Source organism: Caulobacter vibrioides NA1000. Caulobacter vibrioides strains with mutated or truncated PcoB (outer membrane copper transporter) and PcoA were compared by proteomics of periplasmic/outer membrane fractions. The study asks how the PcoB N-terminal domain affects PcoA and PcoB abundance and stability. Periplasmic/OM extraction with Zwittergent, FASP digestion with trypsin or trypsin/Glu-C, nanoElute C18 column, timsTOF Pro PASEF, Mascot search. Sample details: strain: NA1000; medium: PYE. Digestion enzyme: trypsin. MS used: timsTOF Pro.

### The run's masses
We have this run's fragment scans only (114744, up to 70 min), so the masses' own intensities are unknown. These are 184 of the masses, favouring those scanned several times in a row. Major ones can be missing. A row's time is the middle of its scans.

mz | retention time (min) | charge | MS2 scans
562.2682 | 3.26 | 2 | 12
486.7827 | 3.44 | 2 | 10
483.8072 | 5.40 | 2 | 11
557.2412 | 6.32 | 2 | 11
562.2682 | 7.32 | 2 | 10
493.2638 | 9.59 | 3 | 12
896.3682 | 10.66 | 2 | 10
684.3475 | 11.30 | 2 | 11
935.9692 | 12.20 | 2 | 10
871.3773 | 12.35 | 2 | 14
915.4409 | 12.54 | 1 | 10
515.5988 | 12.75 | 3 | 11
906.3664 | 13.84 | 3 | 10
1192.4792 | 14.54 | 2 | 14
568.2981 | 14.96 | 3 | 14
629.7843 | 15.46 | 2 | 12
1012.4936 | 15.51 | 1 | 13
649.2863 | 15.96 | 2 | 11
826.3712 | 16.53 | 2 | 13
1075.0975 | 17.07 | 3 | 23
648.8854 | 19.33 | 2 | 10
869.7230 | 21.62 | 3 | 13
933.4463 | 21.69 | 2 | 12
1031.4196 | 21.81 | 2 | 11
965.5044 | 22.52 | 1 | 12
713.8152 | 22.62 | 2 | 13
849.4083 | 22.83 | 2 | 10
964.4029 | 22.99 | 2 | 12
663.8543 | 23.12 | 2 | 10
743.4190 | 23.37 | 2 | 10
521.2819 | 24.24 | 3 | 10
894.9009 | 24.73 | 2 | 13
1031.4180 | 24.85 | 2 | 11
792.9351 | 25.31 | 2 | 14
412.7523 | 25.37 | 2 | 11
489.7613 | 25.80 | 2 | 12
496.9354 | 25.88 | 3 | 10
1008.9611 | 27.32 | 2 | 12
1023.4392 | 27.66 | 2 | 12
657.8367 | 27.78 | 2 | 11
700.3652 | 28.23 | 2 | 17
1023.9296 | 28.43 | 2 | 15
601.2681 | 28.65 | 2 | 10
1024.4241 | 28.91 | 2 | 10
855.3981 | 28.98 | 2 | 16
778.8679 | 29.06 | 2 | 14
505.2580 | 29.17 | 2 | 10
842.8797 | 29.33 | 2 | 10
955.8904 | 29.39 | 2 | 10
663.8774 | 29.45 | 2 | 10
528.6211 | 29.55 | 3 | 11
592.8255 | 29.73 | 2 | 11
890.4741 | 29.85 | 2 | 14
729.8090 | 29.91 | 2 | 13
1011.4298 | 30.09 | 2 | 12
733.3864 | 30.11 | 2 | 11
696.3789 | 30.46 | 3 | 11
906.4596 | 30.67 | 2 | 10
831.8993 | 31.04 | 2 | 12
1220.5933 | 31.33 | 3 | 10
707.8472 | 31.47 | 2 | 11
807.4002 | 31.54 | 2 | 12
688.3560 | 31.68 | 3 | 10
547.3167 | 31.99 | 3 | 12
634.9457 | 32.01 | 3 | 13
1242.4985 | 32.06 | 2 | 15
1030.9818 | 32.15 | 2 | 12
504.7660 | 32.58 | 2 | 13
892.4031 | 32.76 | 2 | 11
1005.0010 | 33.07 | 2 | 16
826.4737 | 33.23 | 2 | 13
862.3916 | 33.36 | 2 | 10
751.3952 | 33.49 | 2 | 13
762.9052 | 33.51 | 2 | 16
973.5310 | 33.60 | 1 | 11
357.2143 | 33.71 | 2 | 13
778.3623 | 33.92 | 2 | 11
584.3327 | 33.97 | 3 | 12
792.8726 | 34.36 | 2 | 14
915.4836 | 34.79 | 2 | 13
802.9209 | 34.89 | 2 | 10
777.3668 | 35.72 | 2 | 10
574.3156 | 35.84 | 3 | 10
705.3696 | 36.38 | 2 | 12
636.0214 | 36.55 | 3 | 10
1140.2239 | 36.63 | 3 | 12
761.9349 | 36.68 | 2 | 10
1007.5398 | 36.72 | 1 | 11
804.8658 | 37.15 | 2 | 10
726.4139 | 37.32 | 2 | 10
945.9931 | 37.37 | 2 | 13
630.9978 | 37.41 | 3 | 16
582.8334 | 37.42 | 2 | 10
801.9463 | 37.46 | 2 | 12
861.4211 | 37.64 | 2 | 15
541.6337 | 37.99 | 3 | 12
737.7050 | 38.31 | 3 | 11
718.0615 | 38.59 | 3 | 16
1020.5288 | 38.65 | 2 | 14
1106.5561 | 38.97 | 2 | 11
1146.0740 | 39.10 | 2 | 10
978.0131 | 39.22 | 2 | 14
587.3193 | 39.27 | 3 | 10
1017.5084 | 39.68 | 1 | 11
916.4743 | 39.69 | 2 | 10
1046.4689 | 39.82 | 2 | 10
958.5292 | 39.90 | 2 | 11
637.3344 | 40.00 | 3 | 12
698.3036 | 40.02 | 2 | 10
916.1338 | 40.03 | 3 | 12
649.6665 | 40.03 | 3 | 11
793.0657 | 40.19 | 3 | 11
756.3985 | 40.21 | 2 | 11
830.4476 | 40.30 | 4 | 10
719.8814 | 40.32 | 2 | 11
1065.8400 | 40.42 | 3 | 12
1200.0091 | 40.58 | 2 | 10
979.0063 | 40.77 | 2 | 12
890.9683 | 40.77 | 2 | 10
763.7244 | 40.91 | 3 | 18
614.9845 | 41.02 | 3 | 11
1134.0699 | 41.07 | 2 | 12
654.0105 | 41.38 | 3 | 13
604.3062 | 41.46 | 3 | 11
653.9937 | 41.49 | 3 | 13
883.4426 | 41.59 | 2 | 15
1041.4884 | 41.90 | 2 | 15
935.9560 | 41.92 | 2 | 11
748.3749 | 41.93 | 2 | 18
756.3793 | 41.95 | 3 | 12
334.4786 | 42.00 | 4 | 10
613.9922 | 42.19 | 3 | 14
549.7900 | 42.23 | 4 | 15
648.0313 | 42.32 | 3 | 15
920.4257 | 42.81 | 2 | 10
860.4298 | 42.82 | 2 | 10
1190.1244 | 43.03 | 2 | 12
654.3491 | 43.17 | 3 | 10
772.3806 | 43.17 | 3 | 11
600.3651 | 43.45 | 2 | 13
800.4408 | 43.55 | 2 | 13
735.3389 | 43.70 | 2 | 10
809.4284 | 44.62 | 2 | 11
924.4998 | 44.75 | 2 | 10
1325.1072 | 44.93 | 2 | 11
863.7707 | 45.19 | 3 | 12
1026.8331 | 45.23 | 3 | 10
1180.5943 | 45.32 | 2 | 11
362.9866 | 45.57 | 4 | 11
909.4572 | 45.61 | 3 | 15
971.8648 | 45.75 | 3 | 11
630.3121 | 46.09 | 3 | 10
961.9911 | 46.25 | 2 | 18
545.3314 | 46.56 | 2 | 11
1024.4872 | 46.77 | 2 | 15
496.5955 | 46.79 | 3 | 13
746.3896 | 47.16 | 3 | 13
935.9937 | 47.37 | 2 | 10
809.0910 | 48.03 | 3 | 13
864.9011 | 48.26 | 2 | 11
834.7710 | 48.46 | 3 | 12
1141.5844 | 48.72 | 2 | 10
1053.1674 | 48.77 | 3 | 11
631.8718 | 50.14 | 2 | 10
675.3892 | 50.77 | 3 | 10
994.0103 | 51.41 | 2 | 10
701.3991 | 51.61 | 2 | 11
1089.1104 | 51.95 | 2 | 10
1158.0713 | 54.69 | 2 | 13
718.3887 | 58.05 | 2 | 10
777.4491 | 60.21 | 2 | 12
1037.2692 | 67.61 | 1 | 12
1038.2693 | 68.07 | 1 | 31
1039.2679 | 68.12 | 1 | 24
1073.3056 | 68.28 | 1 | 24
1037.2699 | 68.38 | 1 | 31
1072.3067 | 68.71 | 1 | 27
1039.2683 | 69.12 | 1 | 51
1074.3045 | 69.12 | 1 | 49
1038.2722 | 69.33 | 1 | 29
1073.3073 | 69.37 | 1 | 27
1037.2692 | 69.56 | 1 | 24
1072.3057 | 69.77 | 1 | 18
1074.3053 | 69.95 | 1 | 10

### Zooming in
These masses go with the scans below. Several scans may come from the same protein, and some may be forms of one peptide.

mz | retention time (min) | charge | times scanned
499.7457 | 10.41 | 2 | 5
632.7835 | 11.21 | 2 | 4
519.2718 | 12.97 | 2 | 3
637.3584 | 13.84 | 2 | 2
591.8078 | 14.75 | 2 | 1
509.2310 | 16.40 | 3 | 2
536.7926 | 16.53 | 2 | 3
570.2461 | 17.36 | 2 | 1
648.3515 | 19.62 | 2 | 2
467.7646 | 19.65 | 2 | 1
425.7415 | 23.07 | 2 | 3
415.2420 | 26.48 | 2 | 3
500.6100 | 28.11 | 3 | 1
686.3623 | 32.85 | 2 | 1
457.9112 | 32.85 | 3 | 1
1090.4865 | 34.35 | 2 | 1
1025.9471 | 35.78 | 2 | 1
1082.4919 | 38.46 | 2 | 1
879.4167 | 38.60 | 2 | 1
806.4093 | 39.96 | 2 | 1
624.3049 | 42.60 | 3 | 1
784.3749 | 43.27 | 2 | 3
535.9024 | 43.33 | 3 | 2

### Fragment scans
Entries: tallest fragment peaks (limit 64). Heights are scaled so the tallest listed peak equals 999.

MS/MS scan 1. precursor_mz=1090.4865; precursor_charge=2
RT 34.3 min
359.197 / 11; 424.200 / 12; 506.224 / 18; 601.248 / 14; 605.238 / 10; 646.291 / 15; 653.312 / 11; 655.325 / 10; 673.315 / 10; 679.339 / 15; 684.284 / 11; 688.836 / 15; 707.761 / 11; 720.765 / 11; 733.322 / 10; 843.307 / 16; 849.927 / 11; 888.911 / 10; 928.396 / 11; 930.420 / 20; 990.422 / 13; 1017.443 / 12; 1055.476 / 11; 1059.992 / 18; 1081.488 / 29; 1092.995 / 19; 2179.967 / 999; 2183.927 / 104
Fragment assignments: y5 = 653.312; y18²⁺ = 990.422; b5 = 506.224; b7-H2O = 646.291; p-H2O²⁺ = 1081.488; p = 2179.967
Ranking:
* LSGM[+15.9949]TGTASTEAQEFDDIYK (confidence 0.60)
Protein: Protein translocase subunit SecA (secA, B8H392), if the peptide is right

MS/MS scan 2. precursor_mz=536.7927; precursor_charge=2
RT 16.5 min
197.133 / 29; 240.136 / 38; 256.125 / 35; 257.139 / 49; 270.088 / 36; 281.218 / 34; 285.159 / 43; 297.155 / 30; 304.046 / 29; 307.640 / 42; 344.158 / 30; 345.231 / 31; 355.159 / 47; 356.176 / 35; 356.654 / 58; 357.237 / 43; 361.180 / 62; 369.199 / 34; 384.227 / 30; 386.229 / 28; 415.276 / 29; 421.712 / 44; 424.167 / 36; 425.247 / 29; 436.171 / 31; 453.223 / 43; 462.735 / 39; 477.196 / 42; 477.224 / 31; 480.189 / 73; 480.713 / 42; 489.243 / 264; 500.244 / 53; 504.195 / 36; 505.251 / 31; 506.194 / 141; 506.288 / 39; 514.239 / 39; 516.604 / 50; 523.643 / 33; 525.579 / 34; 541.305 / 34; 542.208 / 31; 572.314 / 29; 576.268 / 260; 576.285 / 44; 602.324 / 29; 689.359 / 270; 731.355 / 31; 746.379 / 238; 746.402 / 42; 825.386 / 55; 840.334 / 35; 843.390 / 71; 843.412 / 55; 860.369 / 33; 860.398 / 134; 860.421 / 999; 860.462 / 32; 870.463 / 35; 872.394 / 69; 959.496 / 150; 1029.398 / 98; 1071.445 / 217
Fragment assignments: y3 +GER = 361.180; y4 +Q = 489.243; y5 +S = 576.268; y6 +L = 689.359; y7 +G = 746.379; y8 +N = 860.421; y9 +V = 959.496; b4 = 384.227; y3-NH3 = 344.158; y8-NH3 = 843.390; y8-H2O²⁺ = 421.712
Ranking:
* IVNGLSQGER (confidence 0.99)
Protein: Protein translocase subunit SecA (secA, B8H392)

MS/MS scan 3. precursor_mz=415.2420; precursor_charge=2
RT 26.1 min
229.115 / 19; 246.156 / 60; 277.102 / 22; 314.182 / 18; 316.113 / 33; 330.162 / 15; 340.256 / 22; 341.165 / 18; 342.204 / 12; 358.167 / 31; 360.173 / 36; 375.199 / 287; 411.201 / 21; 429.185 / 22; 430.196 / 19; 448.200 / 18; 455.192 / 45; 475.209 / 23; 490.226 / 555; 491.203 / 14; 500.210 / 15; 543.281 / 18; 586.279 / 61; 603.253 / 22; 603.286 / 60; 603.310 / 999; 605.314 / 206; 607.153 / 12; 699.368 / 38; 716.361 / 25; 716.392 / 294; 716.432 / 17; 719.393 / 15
Fragment assignments: y2 +AR = 246.156; y3 +E = 375.199; y4 +D = 490.226; y5 +I = 603.310; y6 +L = 716.392; b3 +ILI = 340.256; y3-NH3 = 358.167; y5-NH3 = 586.279; y6-NH3 = 699.368; internal-DEA = 316.113; internal-LID = 342.204
Ranking:
* ILIDEAR (confidence 0.80)
* LLIDEAR (confidence 0.20)
The I/L forms fit the peaks equally well.
Protein: Protein translocase subunit SecA (secA, B8H392)

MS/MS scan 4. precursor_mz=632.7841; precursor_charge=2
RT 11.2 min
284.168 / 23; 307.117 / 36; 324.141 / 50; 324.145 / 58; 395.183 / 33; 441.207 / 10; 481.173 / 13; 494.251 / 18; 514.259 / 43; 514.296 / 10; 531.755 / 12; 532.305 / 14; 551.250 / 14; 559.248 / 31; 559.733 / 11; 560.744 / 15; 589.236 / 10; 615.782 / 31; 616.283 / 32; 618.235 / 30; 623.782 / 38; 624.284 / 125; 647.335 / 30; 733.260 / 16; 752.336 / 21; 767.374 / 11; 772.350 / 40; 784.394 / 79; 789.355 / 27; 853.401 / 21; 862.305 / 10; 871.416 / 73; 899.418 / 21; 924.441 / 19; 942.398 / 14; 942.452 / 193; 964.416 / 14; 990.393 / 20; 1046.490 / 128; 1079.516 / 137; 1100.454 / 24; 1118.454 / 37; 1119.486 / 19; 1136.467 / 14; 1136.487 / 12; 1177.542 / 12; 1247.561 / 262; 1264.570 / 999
Fragment assignments: y4 = 532.305; y5 +D = 647.335; y6 +H = 784.394; y7 +D = 899.418; y8 +F = 1046.490; y9 +M = 1177.542; b4 = 481.173; b5 +H = 618.235; b6 +D = 733.260; b7 +E = 862.305; b8 +K = 990.393; b9 +Q = 1118.454; b9²⁺ = 559.733; y4-H2O = 514.296; y6-NH3 = 767.374; y7-H2O²⁺ = 441.207; b9-H2O = 1100.454; p-H2O²⁺ = 623.782; p = 1264.570
Ranking:
* SMFDHDEKQK (confidence 0.99)
Protein: Protein translocase subunit SecA (secA, B8H392)
Probably mixed in: WHAVEETEHK, charge 2, m/z 633.30; its peaks: b2 = 324.145; b3 = 395.183; b4 = 494.251; y4 = 514.259; b6 = 752.336; y6 = 772.350; y7 = 871.416; y8 = 942.452; y9 = 1079.516; b9 = 1119.486

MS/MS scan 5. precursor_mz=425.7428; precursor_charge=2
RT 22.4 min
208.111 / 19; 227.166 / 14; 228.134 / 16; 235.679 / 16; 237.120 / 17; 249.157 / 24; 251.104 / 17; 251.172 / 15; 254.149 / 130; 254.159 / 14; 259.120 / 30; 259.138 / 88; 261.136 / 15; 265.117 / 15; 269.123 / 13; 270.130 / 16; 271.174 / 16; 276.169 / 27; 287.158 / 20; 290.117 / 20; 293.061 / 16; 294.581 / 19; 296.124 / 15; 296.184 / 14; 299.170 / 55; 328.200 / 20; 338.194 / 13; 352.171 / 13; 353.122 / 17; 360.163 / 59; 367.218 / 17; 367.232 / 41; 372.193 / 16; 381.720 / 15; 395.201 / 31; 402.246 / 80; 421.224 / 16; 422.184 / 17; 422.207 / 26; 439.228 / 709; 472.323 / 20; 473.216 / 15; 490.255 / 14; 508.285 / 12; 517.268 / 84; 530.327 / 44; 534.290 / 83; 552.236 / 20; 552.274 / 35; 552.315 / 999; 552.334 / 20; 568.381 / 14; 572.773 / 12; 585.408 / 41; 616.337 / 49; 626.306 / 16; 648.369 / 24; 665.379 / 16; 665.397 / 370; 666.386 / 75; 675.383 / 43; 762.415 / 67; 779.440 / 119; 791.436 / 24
Fragment assignments: y2 +TR = 276.169; y3 +Y = 439.228; y4 +L = 552.315; y5 +I = 665.397; y6 +N = 779.440; b3 +ANI = 299.170; y2-NH3 = 259.138; y3-H2O = 421.224; y3-NH3 = 422.207; y5-NH3 = 648.369; y6-NH3 = 762.415; a3 = 271.174; internal-NI = 228.134; internal-YT = 265.117
Ranking:
* ANILYTR (confidence 0.99)
Protein: Protein translocase subunit SecA (secA, B8H392)

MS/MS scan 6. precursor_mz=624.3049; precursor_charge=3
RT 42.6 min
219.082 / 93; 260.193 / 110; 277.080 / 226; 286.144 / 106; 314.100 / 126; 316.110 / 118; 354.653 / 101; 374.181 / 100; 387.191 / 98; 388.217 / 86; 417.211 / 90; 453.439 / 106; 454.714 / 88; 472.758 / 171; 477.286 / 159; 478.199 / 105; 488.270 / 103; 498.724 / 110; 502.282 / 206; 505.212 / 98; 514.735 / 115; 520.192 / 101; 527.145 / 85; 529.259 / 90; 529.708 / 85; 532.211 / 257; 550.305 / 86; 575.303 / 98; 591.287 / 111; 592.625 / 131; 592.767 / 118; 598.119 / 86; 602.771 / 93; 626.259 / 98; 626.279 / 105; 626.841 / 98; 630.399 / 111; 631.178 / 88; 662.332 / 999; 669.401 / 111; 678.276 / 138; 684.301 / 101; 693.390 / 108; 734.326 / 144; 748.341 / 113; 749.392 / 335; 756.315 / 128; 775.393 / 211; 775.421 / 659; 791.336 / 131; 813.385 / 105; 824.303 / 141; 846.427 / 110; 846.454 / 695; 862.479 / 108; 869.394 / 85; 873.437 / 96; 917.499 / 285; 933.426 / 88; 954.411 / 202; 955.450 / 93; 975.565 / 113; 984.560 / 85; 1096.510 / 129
Fragment assignments: y2 +LK = 260.193; y5 +DEA = 575.303; y6 +S = 662.332; y7 +L = 775.421; y7²⁺ = 388.217; y8 +A = 846.454; y9 +A = 917.499; b5 = 591.287; b8 +AEY = 954.411; b10 +AA = 1096.510; y15-H2O²⁺ = 813.385; internal-ALSD = 387.191
Ranking:
* INAYEAEYAALSDEALK (confidence 0.90)
Protein: Protein translocase subunit SecA (secA, B8H392)

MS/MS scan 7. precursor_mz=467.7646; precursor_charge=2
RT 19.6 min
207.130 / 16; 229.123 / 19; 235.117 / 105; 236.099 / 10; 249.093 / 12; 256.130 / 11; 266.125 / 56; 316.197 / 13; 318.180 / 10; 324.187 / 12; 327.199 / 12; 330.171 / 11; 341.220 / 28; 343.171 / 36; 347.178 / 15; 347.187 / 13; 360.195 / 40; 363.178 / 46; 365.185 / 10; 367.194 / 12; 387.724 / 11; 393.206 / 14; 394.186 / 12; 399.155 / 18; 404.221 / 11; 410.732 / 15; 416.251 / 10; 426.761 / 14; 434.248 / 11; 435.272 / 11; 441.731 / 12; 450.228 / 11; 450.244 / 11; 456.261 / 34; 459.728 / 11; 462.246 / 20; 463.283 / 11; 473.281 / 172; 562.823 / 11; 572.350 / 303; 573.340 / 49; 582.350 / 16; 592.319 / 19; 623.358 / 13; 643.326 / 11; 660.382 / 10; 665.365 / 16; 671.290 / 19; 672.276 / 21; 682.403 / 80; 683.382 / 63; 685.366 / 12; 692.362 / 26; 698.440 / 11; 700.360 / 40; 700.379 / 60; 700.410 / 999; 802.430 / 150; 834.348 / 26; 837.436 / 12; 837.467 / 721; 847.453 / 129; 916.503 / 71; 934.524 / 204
Fragment assignments: y3 +NAR = 360.195; y4 +L = 473.281; y5 +V = 572.350; y6 +Q = 700.410; y7 +H = 837.467; b2 +PH = 235.117; b3 +Q = 363.178; b4 +V = 462.246; y3-NH3 = 343.171; y4-NH3 = 456.261; y6-NH3 = 683.382; a4 = 434.248; p = 934.524; internal-HQ = 266.125; internal-VLN = 327.199; internal-QVL = 341.220
Ranking:
* PHQVLNAR (confidence 0.99)
Protein: Protein translocase subunit SecA (secA, B8H392)

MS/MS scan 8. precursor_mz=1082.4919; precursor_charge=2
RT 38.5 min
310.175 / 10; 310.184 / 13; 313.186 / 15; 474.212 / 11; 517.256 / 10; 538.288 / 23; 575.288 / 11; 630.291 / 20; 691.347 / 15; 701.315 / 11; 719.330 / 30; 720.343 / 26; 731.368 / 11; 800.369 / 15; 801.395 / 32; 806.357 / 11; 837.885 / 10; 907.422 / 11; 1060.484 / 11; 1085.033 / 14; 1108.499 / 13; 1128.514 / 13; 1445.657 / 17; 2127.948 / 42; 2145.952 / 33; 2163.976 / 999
Fragment assignments: y2 +YK = 310.175; y4 +DI = 538.288; y6 +FD = 800.369; y9 +AQE = 1128.514; y12 +STE = 1445.657; y15²⁺ +GTA = 837.885; b8 = 719.330; b9 +S = 806.357; b10 +T = 907.422; b7-H2O = 630.291; b8-H2O = 701.315; a8 = 691.347; p = 2163.976
Ranking:
* LSGMTGTASTEAQEFDDIYK (confidence 0.90)
Protein: Protein translocase subunit SecA (secA, B8H392)

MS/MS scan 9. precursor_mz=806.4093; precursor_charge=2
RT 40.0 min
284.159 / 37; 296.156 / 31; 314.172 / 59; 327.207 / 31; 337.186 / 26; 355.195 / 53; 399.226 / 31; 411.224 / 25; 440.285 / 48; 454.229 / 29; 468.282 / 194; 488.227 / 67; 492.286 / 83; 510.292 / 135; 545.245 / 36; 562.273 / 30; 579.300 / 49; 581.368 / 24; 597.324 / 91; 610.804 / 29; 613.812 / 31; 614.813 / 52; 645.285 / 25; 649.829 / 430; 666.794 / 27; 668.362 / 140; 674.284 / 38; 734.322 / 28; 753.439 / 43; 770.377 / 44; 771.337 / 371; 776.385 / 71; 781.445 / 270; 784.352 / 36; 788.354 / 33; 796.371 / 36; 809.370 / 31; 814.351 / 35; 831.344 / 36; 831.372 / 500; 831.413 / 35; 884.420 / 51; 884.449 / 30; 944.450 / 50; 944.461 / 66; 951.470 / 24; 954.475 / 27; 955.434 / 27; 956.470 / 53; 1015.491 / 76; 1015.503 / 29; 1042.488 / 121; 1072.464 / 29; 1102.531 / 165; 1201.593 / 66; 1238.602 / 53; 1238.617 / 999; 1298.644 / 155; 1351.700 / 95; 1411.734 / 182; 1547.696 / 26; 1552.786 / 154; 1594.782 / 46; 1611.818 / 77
Fragment assignments: y5 = 734.322; y6 +P = 831.372; y7 +L = 944.450; y8 +A = 1015.491; y9 +S = 1102.531; y10 +V = 1201.593; y11 +P = 1298.644; y11²⁺ = 649.829; y12 +L = 1411.734; b3 +EAL = 314.172; b4 +P = 411.224; b5 +V = 510.292; b6 +S = 597.324; b7 +A = 668.362; b8 +L = 781.445; y6-NH3 = 814.351; b3-H2O = 296.156; b5-H2O = 492.286; p = 1611.818; internal-PVSAL = 468.282
Ranking:
* EALPVSALPEDWER (confidence 0.90)
Protein: a variant or close relative of Protein translocase subunit SecA (secA, B8H392)

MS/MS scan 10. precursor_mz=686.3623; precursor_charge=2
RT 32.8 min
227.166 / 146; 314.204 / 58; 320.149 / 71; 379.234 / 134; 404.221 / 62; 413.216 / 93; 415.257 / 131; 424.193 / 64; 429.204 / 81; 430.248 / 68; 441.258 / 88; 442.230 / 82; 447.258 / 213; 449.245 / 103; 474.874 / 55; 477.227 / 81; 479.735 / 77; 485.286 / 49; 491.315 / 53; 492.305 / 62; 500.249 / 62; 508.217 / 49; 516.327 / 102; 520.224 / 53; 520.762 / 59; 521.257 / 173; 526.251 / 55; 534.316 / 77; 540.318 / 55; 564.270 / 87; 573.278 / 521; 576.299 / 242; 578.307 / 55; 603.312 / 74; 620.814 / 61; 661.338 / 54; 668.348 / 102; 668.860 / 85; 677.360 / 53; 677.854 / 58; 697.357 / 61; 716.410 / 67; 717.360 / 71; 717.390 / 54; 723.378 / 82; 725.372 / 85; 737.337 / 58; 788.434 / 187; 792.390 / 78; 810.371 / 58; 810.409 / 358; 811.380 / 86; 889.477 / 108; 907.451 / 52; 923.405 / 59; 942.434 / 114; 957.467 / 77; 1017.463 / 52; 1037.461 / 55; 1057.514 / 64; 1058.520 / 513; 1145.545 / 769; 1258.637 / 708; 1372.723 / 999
Fragment assignments: y4 = 447.258; y5 +E = 576.299; y6 +F = 723.378; y7 +S = 810.409; y8 +F = 957.467; y9 +T = 1058.520; y10 +S = 1145.545; y10²⁺ = 573.278; y11 +L = 1258.637; b3 +LLS = 314.204; b4 +T = 415.257; y7-H2O = 792.390; y9-H2O²⁺ = 520.762; y9-NH3²⁺ = 521.257; y10-H2O²⁺ = 564.270; y11-H2O²⁺ = 620.814; b8-H2O = 907.451; p-H2O²⁺ = 677.360; p-NH3²⁺ = 677.854
Ranking:
* LLSTFSFEKDGK (confidence 0.99)
Protein: Protein translocase subunit SecA (secA, B8H392)

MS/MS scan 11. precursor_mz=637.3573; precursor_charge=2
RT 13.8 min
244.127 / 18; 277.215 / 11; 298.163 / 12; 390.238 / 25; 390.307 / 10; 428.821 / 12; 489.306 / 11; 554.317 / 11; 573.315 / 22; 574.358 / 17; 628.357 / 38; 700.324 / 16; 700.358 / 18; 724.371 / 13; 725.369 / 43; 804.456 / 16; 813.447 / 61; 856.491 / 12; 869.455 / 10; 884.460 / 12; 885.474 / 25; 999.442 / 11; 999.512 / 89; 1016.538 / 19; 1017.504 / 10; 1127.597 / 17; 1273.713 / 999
Fragment assignments: y3 +DKK = 390.238; y5 +IA = 574.358; y7 +TE = 804.456; b6 = 700.358; b7 +I = 813.447; b9 +AD = 999.512; b10 +K = 1127.597; p-H2O²⁺ = 628.357; p = 1273.713
Ranking:
* ARLETEIADKK (confidence 0.99)
Protein: Protein translocase subunit SecA (secA, B8H392)

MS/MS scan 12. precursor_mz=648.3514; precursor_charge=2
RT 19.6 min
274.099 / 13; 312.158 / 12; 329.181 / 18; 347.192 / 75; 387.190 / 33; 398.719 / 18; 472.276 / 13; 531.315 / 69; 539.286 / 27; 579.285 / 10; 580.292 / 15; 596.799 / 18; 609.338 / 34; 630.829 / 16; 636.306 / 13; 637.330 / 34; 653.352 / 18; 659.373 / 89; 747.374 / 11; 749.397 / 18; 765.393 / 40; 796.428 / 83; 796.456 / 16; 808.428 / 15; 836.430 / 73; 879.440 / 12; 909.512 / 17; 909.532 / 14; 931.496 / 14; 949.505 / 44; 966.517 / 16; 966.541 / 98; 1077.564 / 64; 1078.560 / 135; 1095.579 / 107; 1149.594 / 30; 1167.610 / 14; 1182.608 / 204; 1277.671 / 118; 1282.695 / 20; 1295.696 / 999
Fragment assignments: y3 +EAK = 347.192; y5 +AI = 531.315; y6 +Q = 659.373; y7 +H = 796.428; y7²⁺ = 398.719; y8 +L = 909.512; y9 +G = 966.541; y10 +E = 1095.579; y11 +S = 1182.608; b4 = 387.190; b6 +LH = 637.330; b7 +Q = 765.393; b8 +A = 836.430; b9 +I = 949.505; b10 +E = 1078.560; b11 +A = 1149.594; y3-H2O = 329.181; y10-H2O = 1077.564; y10-H2O²⁺ = 539.286; b3-H2O = 312.158; b7-H2O = 747.374; b9-H2O = 931.496; a6 = 609.338; a8 = 808.428; p = 1295.696
Ranking:
* LSEGLHQAIEAK (confidence 0.99)
Protein: Protein translocase subunit SecA (secA, B8H392)

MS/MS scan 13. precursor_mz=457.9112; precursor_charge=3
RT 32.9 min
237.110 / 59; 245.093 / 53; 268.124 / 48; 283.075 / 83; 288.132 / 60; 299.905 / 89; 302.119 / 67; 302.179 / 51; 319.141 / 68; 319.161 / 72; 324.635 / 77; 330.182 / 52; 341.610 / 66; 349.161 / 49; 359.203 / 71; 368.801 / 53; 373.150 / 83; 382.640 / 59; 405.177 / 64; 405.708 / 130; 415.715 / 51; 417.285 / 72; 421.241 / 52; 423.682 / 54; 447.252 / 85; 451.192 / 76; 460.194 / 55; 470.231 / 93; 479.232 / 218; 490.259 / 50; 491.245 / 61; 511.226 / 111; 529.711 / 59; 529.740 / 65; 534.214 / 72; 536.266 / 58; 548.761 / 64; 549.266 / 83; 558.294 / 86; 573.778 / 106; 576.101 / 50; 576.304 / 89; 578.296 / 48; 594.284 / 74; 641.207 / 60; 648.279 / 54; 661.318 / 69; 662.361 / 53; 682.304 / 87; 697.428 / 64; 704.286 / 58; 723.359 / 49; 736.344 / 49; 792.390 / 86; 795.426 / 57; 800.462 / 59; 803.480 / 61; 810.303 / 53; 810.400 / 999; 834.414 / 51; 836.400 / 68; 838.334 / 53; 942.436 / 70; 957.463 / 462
Same neutral mass as scan 10, at another charge and at about the same time. Shared peaks include scan 10's y4, y5, y7 and y8.
Fragment assignments: y3 +DGK = 319.161; y4 +K = 447.252; y5 +E = 576.304; y6 +F = 723.359; y7 +S = 810.400; y7²⁺ = 405.708; y8 +F = 957.463; y8²⁺ = 479.232; y5-H2O = 558.294; y7-H2O = 792.390; y8-H2O²⁺ = 470.231
Ranking:
* LLSTFSFEKDGK (confidence 0.99)
Protein: Protein translocase subunit SecA (secA, B8H392)

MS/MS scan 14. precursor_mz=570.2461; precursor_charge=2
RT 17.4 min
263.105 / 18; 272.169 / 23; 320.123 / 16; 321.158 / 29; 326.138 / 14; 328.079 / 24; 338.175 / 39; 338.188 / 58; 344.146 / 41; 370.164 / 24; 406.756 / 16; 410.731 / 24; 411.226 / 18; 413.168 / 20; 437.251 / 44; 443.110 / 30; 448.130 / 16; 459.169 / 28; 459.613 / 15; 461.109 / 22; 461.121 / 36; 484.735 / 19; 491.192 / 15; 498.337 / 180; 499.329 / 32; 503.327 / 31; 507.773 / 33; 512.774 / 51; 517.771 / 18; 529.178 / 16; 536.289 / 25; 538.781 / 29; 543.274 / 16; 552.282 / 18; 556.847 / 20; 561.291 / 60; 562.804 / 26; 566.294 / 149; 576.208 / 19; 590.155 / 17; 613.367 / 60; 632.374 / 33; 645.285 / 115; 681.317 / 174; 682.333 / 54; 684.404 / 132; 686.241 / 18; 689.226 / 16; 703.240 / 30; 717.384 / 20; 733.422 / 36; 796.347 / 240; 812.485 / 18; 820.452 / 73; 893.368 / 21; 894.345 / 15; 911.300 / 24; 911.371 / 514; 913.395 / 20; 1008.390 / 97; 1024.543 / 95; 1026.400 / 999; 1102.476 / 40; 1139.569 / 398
Fragment assignments: y2 +YR = 338.188; y3 +V = 437.251; y4 +E = 566.294; y5 +D = 681.317; y6 +D = 796.347; y7 +D = 911.371; y8 +D = 1026.400; b3 +IDD = 344.146; b4 +D = 459.169; b6 +DE = 703.240; y2-NH3 = 321.158; y7-H2O = 893.368; y7-NH3 = 894.345; y8-H2O = 1008.390; b3-H2O = 326.138
Ranking:
* IDDDDEVYR (confidence 0.99)
Protein: Protein translocase subunit SecA (secA, B8H392)

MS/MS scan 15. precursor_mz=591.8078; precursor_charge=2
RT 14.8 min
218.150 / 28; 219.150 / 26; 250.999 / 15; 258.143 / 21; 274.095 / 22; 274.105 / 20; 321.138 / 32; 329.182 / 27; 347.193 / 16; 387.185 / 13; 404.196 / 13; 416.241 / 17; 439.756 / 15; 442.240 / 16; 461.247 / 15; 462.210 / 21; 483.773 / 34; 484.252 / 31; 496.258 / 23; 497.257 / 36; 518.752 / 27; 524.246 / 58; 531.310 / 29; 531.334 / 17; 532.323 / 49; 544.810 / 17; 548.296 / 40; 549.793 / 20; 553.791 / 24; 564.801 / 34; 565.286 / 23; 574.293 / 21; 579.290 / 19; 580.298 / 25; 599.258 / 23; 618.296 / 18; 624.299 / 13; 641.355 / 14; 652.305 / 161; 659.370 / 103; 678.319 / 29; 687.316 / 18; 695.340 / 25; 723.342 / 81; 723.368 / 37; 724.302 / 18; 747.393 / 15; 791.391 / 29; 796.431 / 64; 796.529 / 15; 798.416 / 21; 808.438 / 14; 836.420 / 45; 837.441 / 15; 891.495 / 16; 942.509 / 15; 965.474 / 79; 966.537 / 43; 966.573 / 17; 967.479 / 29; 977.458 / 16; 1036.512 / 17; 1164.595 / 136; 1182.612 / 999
Against scan 12, this peptide measures about 113.09 Da lighter. Recurring here: that scan's y3, y5, y6, y7 and y9. Shifted by that mass: that scan's b4 to 274.105 (b3 here), b6 to 524.246 (b5 here), b7 to 652.305 (b6 here), b8 to 723.342 (b7 here), b9 to 836.420 (b8 here).
Fragment assignments: y2 +AK = 218.150; y3 +E = 347.193; y5 +AI = 531.310; y6 +Q = 659.370; y7 +H = 796.431; y9 +GL = 966.537; y9²⁺ = 483.773; y10²⁺ +E = 548.296; b3 +SEG = 274.105; b4 +L = 387.185; b5 +H = 524.246; b6 +Q = 652.305; b7 +A = 723.342; b8 +I = 836.420; b9 +E = 965.474; b10 +A = 1036.512; b10²⁺ = 518.752; y3-H2O = 329.182; y6-H2O = 641.355; y8-H2O = 891.495; p = 1182.612
Ranking:
* SEGLHQAIEAK (confidence 0.99)
Protein: Protein translocase subunit SecA (secA, B8H392)

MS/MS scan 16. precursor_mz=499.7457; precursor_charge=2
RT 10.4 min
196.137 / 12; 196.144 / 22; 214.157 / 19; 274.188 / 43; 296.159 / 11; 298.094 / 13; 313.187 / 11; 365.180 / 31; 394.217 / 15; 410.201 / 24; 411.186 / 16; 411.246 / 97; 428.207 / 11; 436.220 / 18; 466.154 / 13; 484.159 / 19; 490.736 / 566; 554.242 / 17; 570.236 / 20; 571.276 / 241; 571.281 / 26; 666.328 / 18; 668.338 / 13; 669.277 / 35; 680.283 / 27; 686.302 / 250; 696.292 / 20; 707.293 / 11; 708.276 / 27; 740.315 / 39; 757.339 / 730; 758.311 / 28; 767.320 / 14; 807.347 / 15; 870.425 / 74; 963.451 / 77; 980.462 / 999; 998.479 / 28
Fragment assignments: y2 +VR = 274.188; y3 +H = 411.246; y4 +C[+57.0215] = 571.276; y5 +D = 686.302; y6 +A = 757.339; y7 +I = 870.425; b3 +QIA = 313.187; y3-NH3 = 394.217; y5-NH3 = 669.277; y6-NH3 = 740.315; b3-NH3 = 296.159; b4-H2O = 410.201; b4-NH3 = 411.186; b5-H2O = 570.236; b6-H2O = 707.293; b6-NH3 = 708.276; b7-NH3 = 807.347; a2 = 214.157; p-H2O²⁺ = 490.736; p = 998.479; internal-C[+57.0215]H = 298.094; internal-ADC[+57.0215]H = 484.159
Ranking:
* QIADC[+57.0215]HVR (confidence 0.99)
Protein: Protein translocase subunit SecA (secA, B8H392)

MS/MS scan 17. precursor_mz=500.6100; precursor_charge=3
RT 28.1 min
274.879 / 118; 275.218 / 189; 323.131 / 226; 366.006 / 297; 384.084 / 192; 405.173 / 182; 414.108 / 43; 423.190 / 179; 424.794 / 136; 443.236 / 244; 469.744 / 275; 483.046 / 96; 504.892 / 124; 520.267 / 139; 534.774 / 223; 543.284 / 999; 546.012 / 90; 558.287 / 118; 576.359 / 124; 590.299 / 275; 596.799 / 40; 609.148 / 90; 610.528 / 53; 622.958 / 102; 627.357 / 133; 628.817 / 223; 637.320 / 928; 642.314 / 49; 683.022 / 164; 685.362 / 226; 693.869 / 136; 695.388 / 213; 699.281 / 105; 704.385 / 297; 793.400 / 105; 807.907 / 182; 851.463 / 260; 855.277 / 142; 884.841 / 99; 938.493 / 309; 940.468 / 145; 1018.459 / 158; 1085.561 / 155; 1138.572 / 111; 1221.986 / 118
Relative to scan 13, this peptide measures about 128.10 Da heavier. Shifted by that mass, divided by the ion's charge: that scan's y5 to 704.385 (y6 here), y6 to 851.463 (y7 here), y7 to 938.493 (y8 here), y8 to 1085.561 (y9 here), y8²⁺ to 543.284 (y9²⁺ here).
Fragment assignments: y6 = 704.385; y7 +F = 851.463; y8 +S = 938.493; y8²⁺ = 469.744; y9 +F = 1085.561; y9²⁺ = 543.284; y11²⁺ +ST = 637.320; y12²⁺ +L = 693.869; y9-NH3²⁺ = 534.774; y11-NH3²⁺ = 628.817; y12-NH3²⁺ = 685.362; internal-STFS = 423.190
Ranking:
* LLSTFSFEKDGKK (confidence 0.99)
Protein: Protein translocase subunit SecA (secA, B8H392)

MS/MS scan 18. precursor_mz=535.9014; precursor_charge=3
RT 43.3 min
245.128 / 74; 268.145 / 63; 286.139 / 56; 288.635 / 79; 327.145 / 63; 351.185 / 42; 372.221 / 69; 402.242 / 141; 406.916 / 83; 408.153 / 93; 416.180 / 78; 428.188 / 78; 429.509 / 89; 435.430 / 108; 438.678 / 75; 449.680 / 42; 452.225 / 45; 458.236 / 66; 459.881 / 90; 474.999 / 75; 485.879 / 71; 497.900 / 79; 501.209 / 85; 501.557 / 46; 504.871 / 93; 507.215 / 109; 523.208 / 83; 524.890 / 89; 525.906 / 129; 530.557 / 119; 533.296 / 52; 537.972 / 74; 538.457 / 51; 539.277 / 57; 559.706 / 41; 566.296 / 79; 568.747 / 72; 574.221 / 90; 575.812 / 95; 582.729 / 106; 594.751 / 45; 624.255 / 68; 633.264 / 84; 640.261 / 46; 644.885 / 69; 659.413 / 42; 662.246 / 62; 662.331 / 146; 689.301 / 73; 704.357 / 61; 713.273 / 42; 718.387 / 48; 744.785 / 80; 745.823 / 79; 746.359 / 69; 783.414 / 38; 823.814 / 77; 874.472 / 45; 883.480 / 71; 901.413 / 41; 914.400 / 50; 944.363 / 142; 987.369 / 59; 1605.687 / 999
Fragment assignments: y3 +VQR = 402.242; y4 +M = 533.296; y5 +E = 662.331; y6²⁺ +D[+37.9469] = 408.153; y8²⁺ +SV = 501.209; y9²⁺ +Y = 582.729; y12²⁺ +NLV = 745.823; b8 = 944.363; y9-NH3²⁺ = 574.221; p = 1605.687
Ranking:
* DNLVYSVDEMVQR, carrying a calcium ion in place of two protons (+37.947 Da) at an undetermined site (confidence 0.90)
Protein: Protein translocase subunit SecA (secA, B8H392)

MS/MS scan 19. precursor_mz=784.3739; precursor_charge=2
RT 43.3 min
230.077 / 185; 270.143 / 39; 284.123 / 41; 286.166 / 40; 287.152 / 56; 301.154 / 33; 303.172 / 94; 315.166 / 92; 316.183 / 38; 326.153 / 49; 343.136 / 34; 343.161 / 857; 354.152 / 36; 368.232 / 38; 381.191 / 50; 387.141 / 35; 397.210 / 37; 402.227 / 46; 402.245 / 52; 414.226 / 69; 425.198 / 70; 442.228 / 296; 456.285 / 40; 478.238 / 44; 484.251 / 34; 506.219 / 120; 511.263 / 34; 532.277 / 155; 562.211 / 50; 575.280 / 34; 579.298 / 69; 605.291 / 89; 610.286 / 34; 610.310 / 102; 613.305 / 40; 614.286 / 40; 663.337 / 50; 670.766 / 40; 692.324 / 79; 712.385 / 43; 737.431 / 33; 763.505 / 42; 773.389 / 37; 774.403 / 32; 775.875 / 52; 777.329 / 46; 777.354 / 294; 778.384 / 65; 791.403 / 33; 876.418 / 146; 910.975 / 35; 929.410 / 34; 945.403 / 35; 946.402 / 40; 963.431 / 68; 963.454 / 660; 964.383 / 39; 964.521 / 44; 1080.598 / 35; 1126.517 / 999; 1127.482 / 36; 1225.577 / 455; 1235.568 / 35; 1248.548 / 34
Fragment assignments: y3 +VQR = 402.245; y6 +DEM = 777.354; y7 +V = 876.418; y8 +S = 963.454; y9 +Y = 1126.517; y10 +V = 1225.577; b2 +DN = 230.077; b3 +L = 343.161; b4 +V = 442.228; b5 +Y = 605.291; b6 +S = 692.324; b4-NH3 = 425.198; b7-H2O = 773.389; b11-NH3 = 1248.548; a3 = 315.166
Ranking:
* DNLVYSVDEMVQR (confidence 0.99)
Protein: Protein translocase subunit SecA (secA, B8H392)

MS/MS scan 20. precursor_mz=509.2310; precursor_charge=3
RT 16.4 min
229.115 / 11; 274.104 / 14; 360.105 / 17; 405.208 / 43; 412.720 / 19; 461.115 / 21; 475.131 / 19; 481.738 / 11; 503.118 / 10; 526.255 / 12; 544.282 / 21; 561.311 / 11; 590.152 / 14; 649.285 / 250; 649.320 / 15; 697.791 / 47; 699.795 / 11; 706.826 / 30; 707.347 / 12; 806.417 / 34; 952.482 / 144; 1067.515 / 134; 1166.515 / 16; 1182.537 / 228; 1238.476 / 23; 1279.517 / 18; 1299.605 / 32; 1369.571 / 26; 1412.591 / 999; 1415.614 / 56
Relative to scan 14, the neutral mass is about 386.19 Da heavier. Moved by the same mass: that scan's y4 to 952.482 (y7 here), y5 to 1067.515 (y8 here), y6 to 1182.537 (y9 here), y8 to 1412.591 (y11 here).
Fragment assignments: y3 +TER = 405.208; y4 +R = 561.311; y7 +EVY = 952.482; y8 +D = 1067.515; y9 +D = 1182.537; y10²⁺ +D = 649.285; y11 +D = 1412.591; b2 +ID = 229.115; y4-NH3 = 544.282; y5-NH3 = 707.347; y6-NH3 = 806.417; y11-H2O²⁺ = 697.791; internal-DDE = 360.105; internal-DDDD = 461.115; internal-DDDE = 475.131
Ranking:
* IDDDDEVYRTER (confidence 0.99)
Protein: Protein translocase subunit SecA (secA, B8H392)

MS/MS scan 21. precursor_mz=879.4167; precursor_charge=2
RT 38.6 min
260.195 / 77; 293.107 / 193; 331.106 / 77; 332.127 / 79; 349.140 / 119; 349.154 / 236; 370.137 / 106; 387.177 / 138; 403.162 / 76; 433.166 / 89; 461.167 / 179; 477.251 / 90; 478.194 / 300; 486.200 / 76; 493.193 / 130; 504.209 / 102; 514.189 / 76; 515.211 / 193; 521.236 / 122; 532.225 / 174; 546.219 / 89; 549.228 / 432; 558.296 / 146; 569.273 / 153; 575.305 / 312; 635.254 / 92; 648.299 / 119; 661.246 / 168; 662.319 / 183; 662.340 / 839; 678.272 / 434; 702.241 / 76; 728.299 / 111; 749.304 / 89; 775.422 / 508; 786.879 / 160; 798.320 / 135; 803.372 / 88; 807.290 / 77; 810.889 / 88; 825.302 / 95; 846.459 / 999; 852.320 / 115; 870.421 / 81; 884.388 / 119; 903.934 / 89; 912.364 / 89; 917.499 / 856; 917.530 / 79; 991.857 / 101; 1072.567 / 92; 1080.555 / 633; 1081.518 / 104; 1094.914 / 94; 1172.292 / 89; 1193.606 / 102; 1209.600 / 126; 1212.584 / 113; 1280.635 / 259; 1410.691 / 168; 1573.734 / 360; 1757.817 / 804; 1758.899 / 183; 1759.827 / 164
Compared with scan 6, this peptide measures about 113.07 Da lighter. Shared peaks include that scan's y2, y5, y6, y7, y8 and y9.
Fragment assignments: y2 +LK = 260.195; y5 +DEA = 575.305; y6 +S = 662.340; y7 +L = 775.422; y8 +A = 846.459; y9 +A = 917.499; y10 +Y = 1080.555; y11 +E = 1209.600; y12 +A = 1280.635; y14²⁺ +YE = 786.879; b3 +NAY = 349.154; b4 +E = 478.194; b5 +A = 549.228; b6 +E = 678.272; b8 +YA = 912.364; b3-NH3 = 332.127; b4-NH3 = 461.167; b6-NH3 = 661.246; a5 = 521.236; p-H2O²⁺ = 870.421; p = 1757.817; internal-YEAE = 493.193
Ranking:
* NAYEAEYAALSDEALK (confidence 0.99)
Protein: Protein translocase subunit SecA (secA, B8H392)

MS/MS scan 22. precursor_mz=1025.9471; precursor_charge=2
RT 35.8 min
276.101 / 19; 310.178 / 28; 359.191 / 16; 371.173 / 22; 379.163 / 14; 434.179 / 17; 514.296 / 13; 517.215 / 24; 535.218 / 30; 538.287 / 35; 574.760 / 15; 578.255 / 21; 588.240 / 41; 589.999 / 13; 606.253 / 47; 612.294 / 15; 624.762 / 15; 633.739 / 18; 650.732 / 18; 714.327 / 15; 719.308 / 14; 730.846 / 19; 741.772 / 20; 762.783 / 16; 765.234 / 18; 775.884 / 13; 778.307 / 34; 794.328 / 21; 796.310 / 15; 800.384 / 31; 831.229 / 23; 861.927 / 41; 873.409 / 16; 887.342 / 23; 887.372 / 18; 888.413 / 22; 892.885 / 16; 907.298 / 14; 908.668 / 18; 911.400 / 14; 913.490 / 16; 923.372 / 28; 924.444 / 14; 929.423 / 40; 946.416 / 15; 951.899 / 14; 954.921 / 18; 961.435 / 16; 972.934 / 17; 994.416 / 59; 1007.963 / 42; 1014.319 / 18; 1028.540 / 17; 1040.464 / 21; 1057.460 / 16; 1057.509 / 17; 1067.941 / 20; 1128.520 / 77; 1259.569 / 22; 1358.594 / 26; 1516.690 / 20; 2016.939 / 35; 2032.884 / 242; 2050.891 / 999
Relative to scan 8, this peptide measures about 113.09 Da lighter. The peaks in common include scan 8's y2, y4, y6 and y9. Moved by the same mass: scan 8's b8 to 606.253 (b7 here), b10 to 794.328 (b9 here).
Fragment assignments: y2 +YK = 310.178; y4 +DI = 538.287; y6 +FD = 800.384; y7 +E = 929.423; y9 +AQ = 1128.520; y11 +TE = 1358.594; y13 +AS = 1516.690; y16²⁺ +TGT = 888.413; b3 +SGM = 276.101; b5 +TG = 434.179; b6 +T = 535.218; b7 +A = 606.253; b9 +ST = 794.328; b10 +E = 923.372; b11 +A = 994.416; y7-H2O = 911.400; y8-NH3 = 1040.464; y12-H2O²⁺ = 714.327; b6-H2O = 517.215; b7-H2O = 588.240; p = 2050.891
Ranking:
* SGMTGTASTEAQEFDDIYK (confidence 0.99)
Protein: Protein translocase subunit SecA (secA, B8H392)

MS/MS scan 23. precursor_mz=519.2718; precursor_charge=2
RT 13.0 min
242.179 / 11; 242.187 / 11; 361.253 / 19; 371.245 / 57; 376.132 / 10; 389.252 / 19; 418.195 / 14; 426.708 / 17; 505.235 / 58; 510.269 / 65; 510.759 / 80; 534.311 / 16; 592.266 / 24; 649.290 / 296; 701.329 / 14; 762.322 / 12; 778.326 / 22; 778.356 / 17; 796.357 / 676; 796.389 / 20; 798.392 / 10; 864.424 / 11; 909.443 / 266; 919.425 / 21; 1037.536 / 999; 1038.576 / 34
Fragment assignments: y4 = 505.235; y5 +S = 592.266; y6 +G = 649.290; y7 +F = 796.357; y8 +L = 909.443; b2 +KL = 242.187; b3 +F = 389.252; y7-H2O = 778.356; b3-H2O = 371.245; p-H2O²⁺ = 510.269; p-NH3²⁺ = 510.759; p = 1037.536
Ranking:
* KLFGSSNER (confidence 0.99)
Protein: Protein translocase subunit SecA (secA, B8H392)

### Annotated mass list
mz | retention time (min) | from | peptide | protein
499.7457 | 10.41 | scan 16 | QIADC[+57.0215]HVR | secA
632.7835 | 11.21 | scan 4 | SMFDHDEKQK | secA
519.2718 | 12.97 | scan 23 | KLFGSSNER | secA
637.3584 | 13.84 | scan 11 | ARLETEIADKK | secA
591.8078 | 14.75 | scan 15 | SEGLHQAIEAK | secA
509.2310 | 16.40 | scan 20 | IDDDDEVYRTER | secA
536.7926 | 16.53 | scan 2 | IVNGLSQGER | secA
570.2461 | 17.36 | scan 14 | IDDDDEVYR | secA
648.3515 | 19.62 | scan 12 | LSEGLHQAIEAK | secA
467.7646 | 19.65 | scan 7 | PHQVLNAR | secA
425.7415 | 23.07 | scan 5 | ANILYTR | secA
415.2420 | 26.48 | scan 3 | ILIDEAR (I or L uncertain) | secA
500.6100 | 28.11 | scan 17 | LLSTFSFEKDGKK | secA
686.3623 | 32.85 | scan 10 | LLSTFSFEKDGK | secA
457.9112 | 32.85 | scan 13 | LLSTFSFEKDGK | secA
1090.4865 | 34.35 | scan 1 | LSGM[+15.9949]TGTASTEAQEFDDIYK (uncertain) | secA, if the peptide is right
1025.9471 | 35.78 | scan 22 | SGMTGTASTEAQEFDDIYK | secA
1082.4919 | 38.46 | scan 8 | LSGMTGTASTEAQEFDDIYK | secA
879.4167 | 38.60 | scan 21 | NAYEAEYAALSDEALK | secA
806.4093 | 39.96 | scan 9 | EALPVSALPEDWER | a variant or close relative of secA
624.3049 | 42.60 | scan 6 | INAYEAEYAALSDEALK | secA
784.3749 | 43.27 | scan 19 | DNLVYSVDEMVQR | secA
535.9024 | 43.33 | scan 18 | DNLVYSVDEMVQR and a calcium ion in place of two protons (+37.947 Da), position not fixed by the fragments | secA

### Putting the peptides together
- Scans 2, 3, 4, 5, 6, 7, 8, 9, 10, 11, 12, 13, 14, 15, 16, 17, 18, 19, 20, 21, 22 and 23: 20 peptides of Protein translocase subunit SecA (secA, B8H392) or of its close relatives. Scan 1 may belong here too.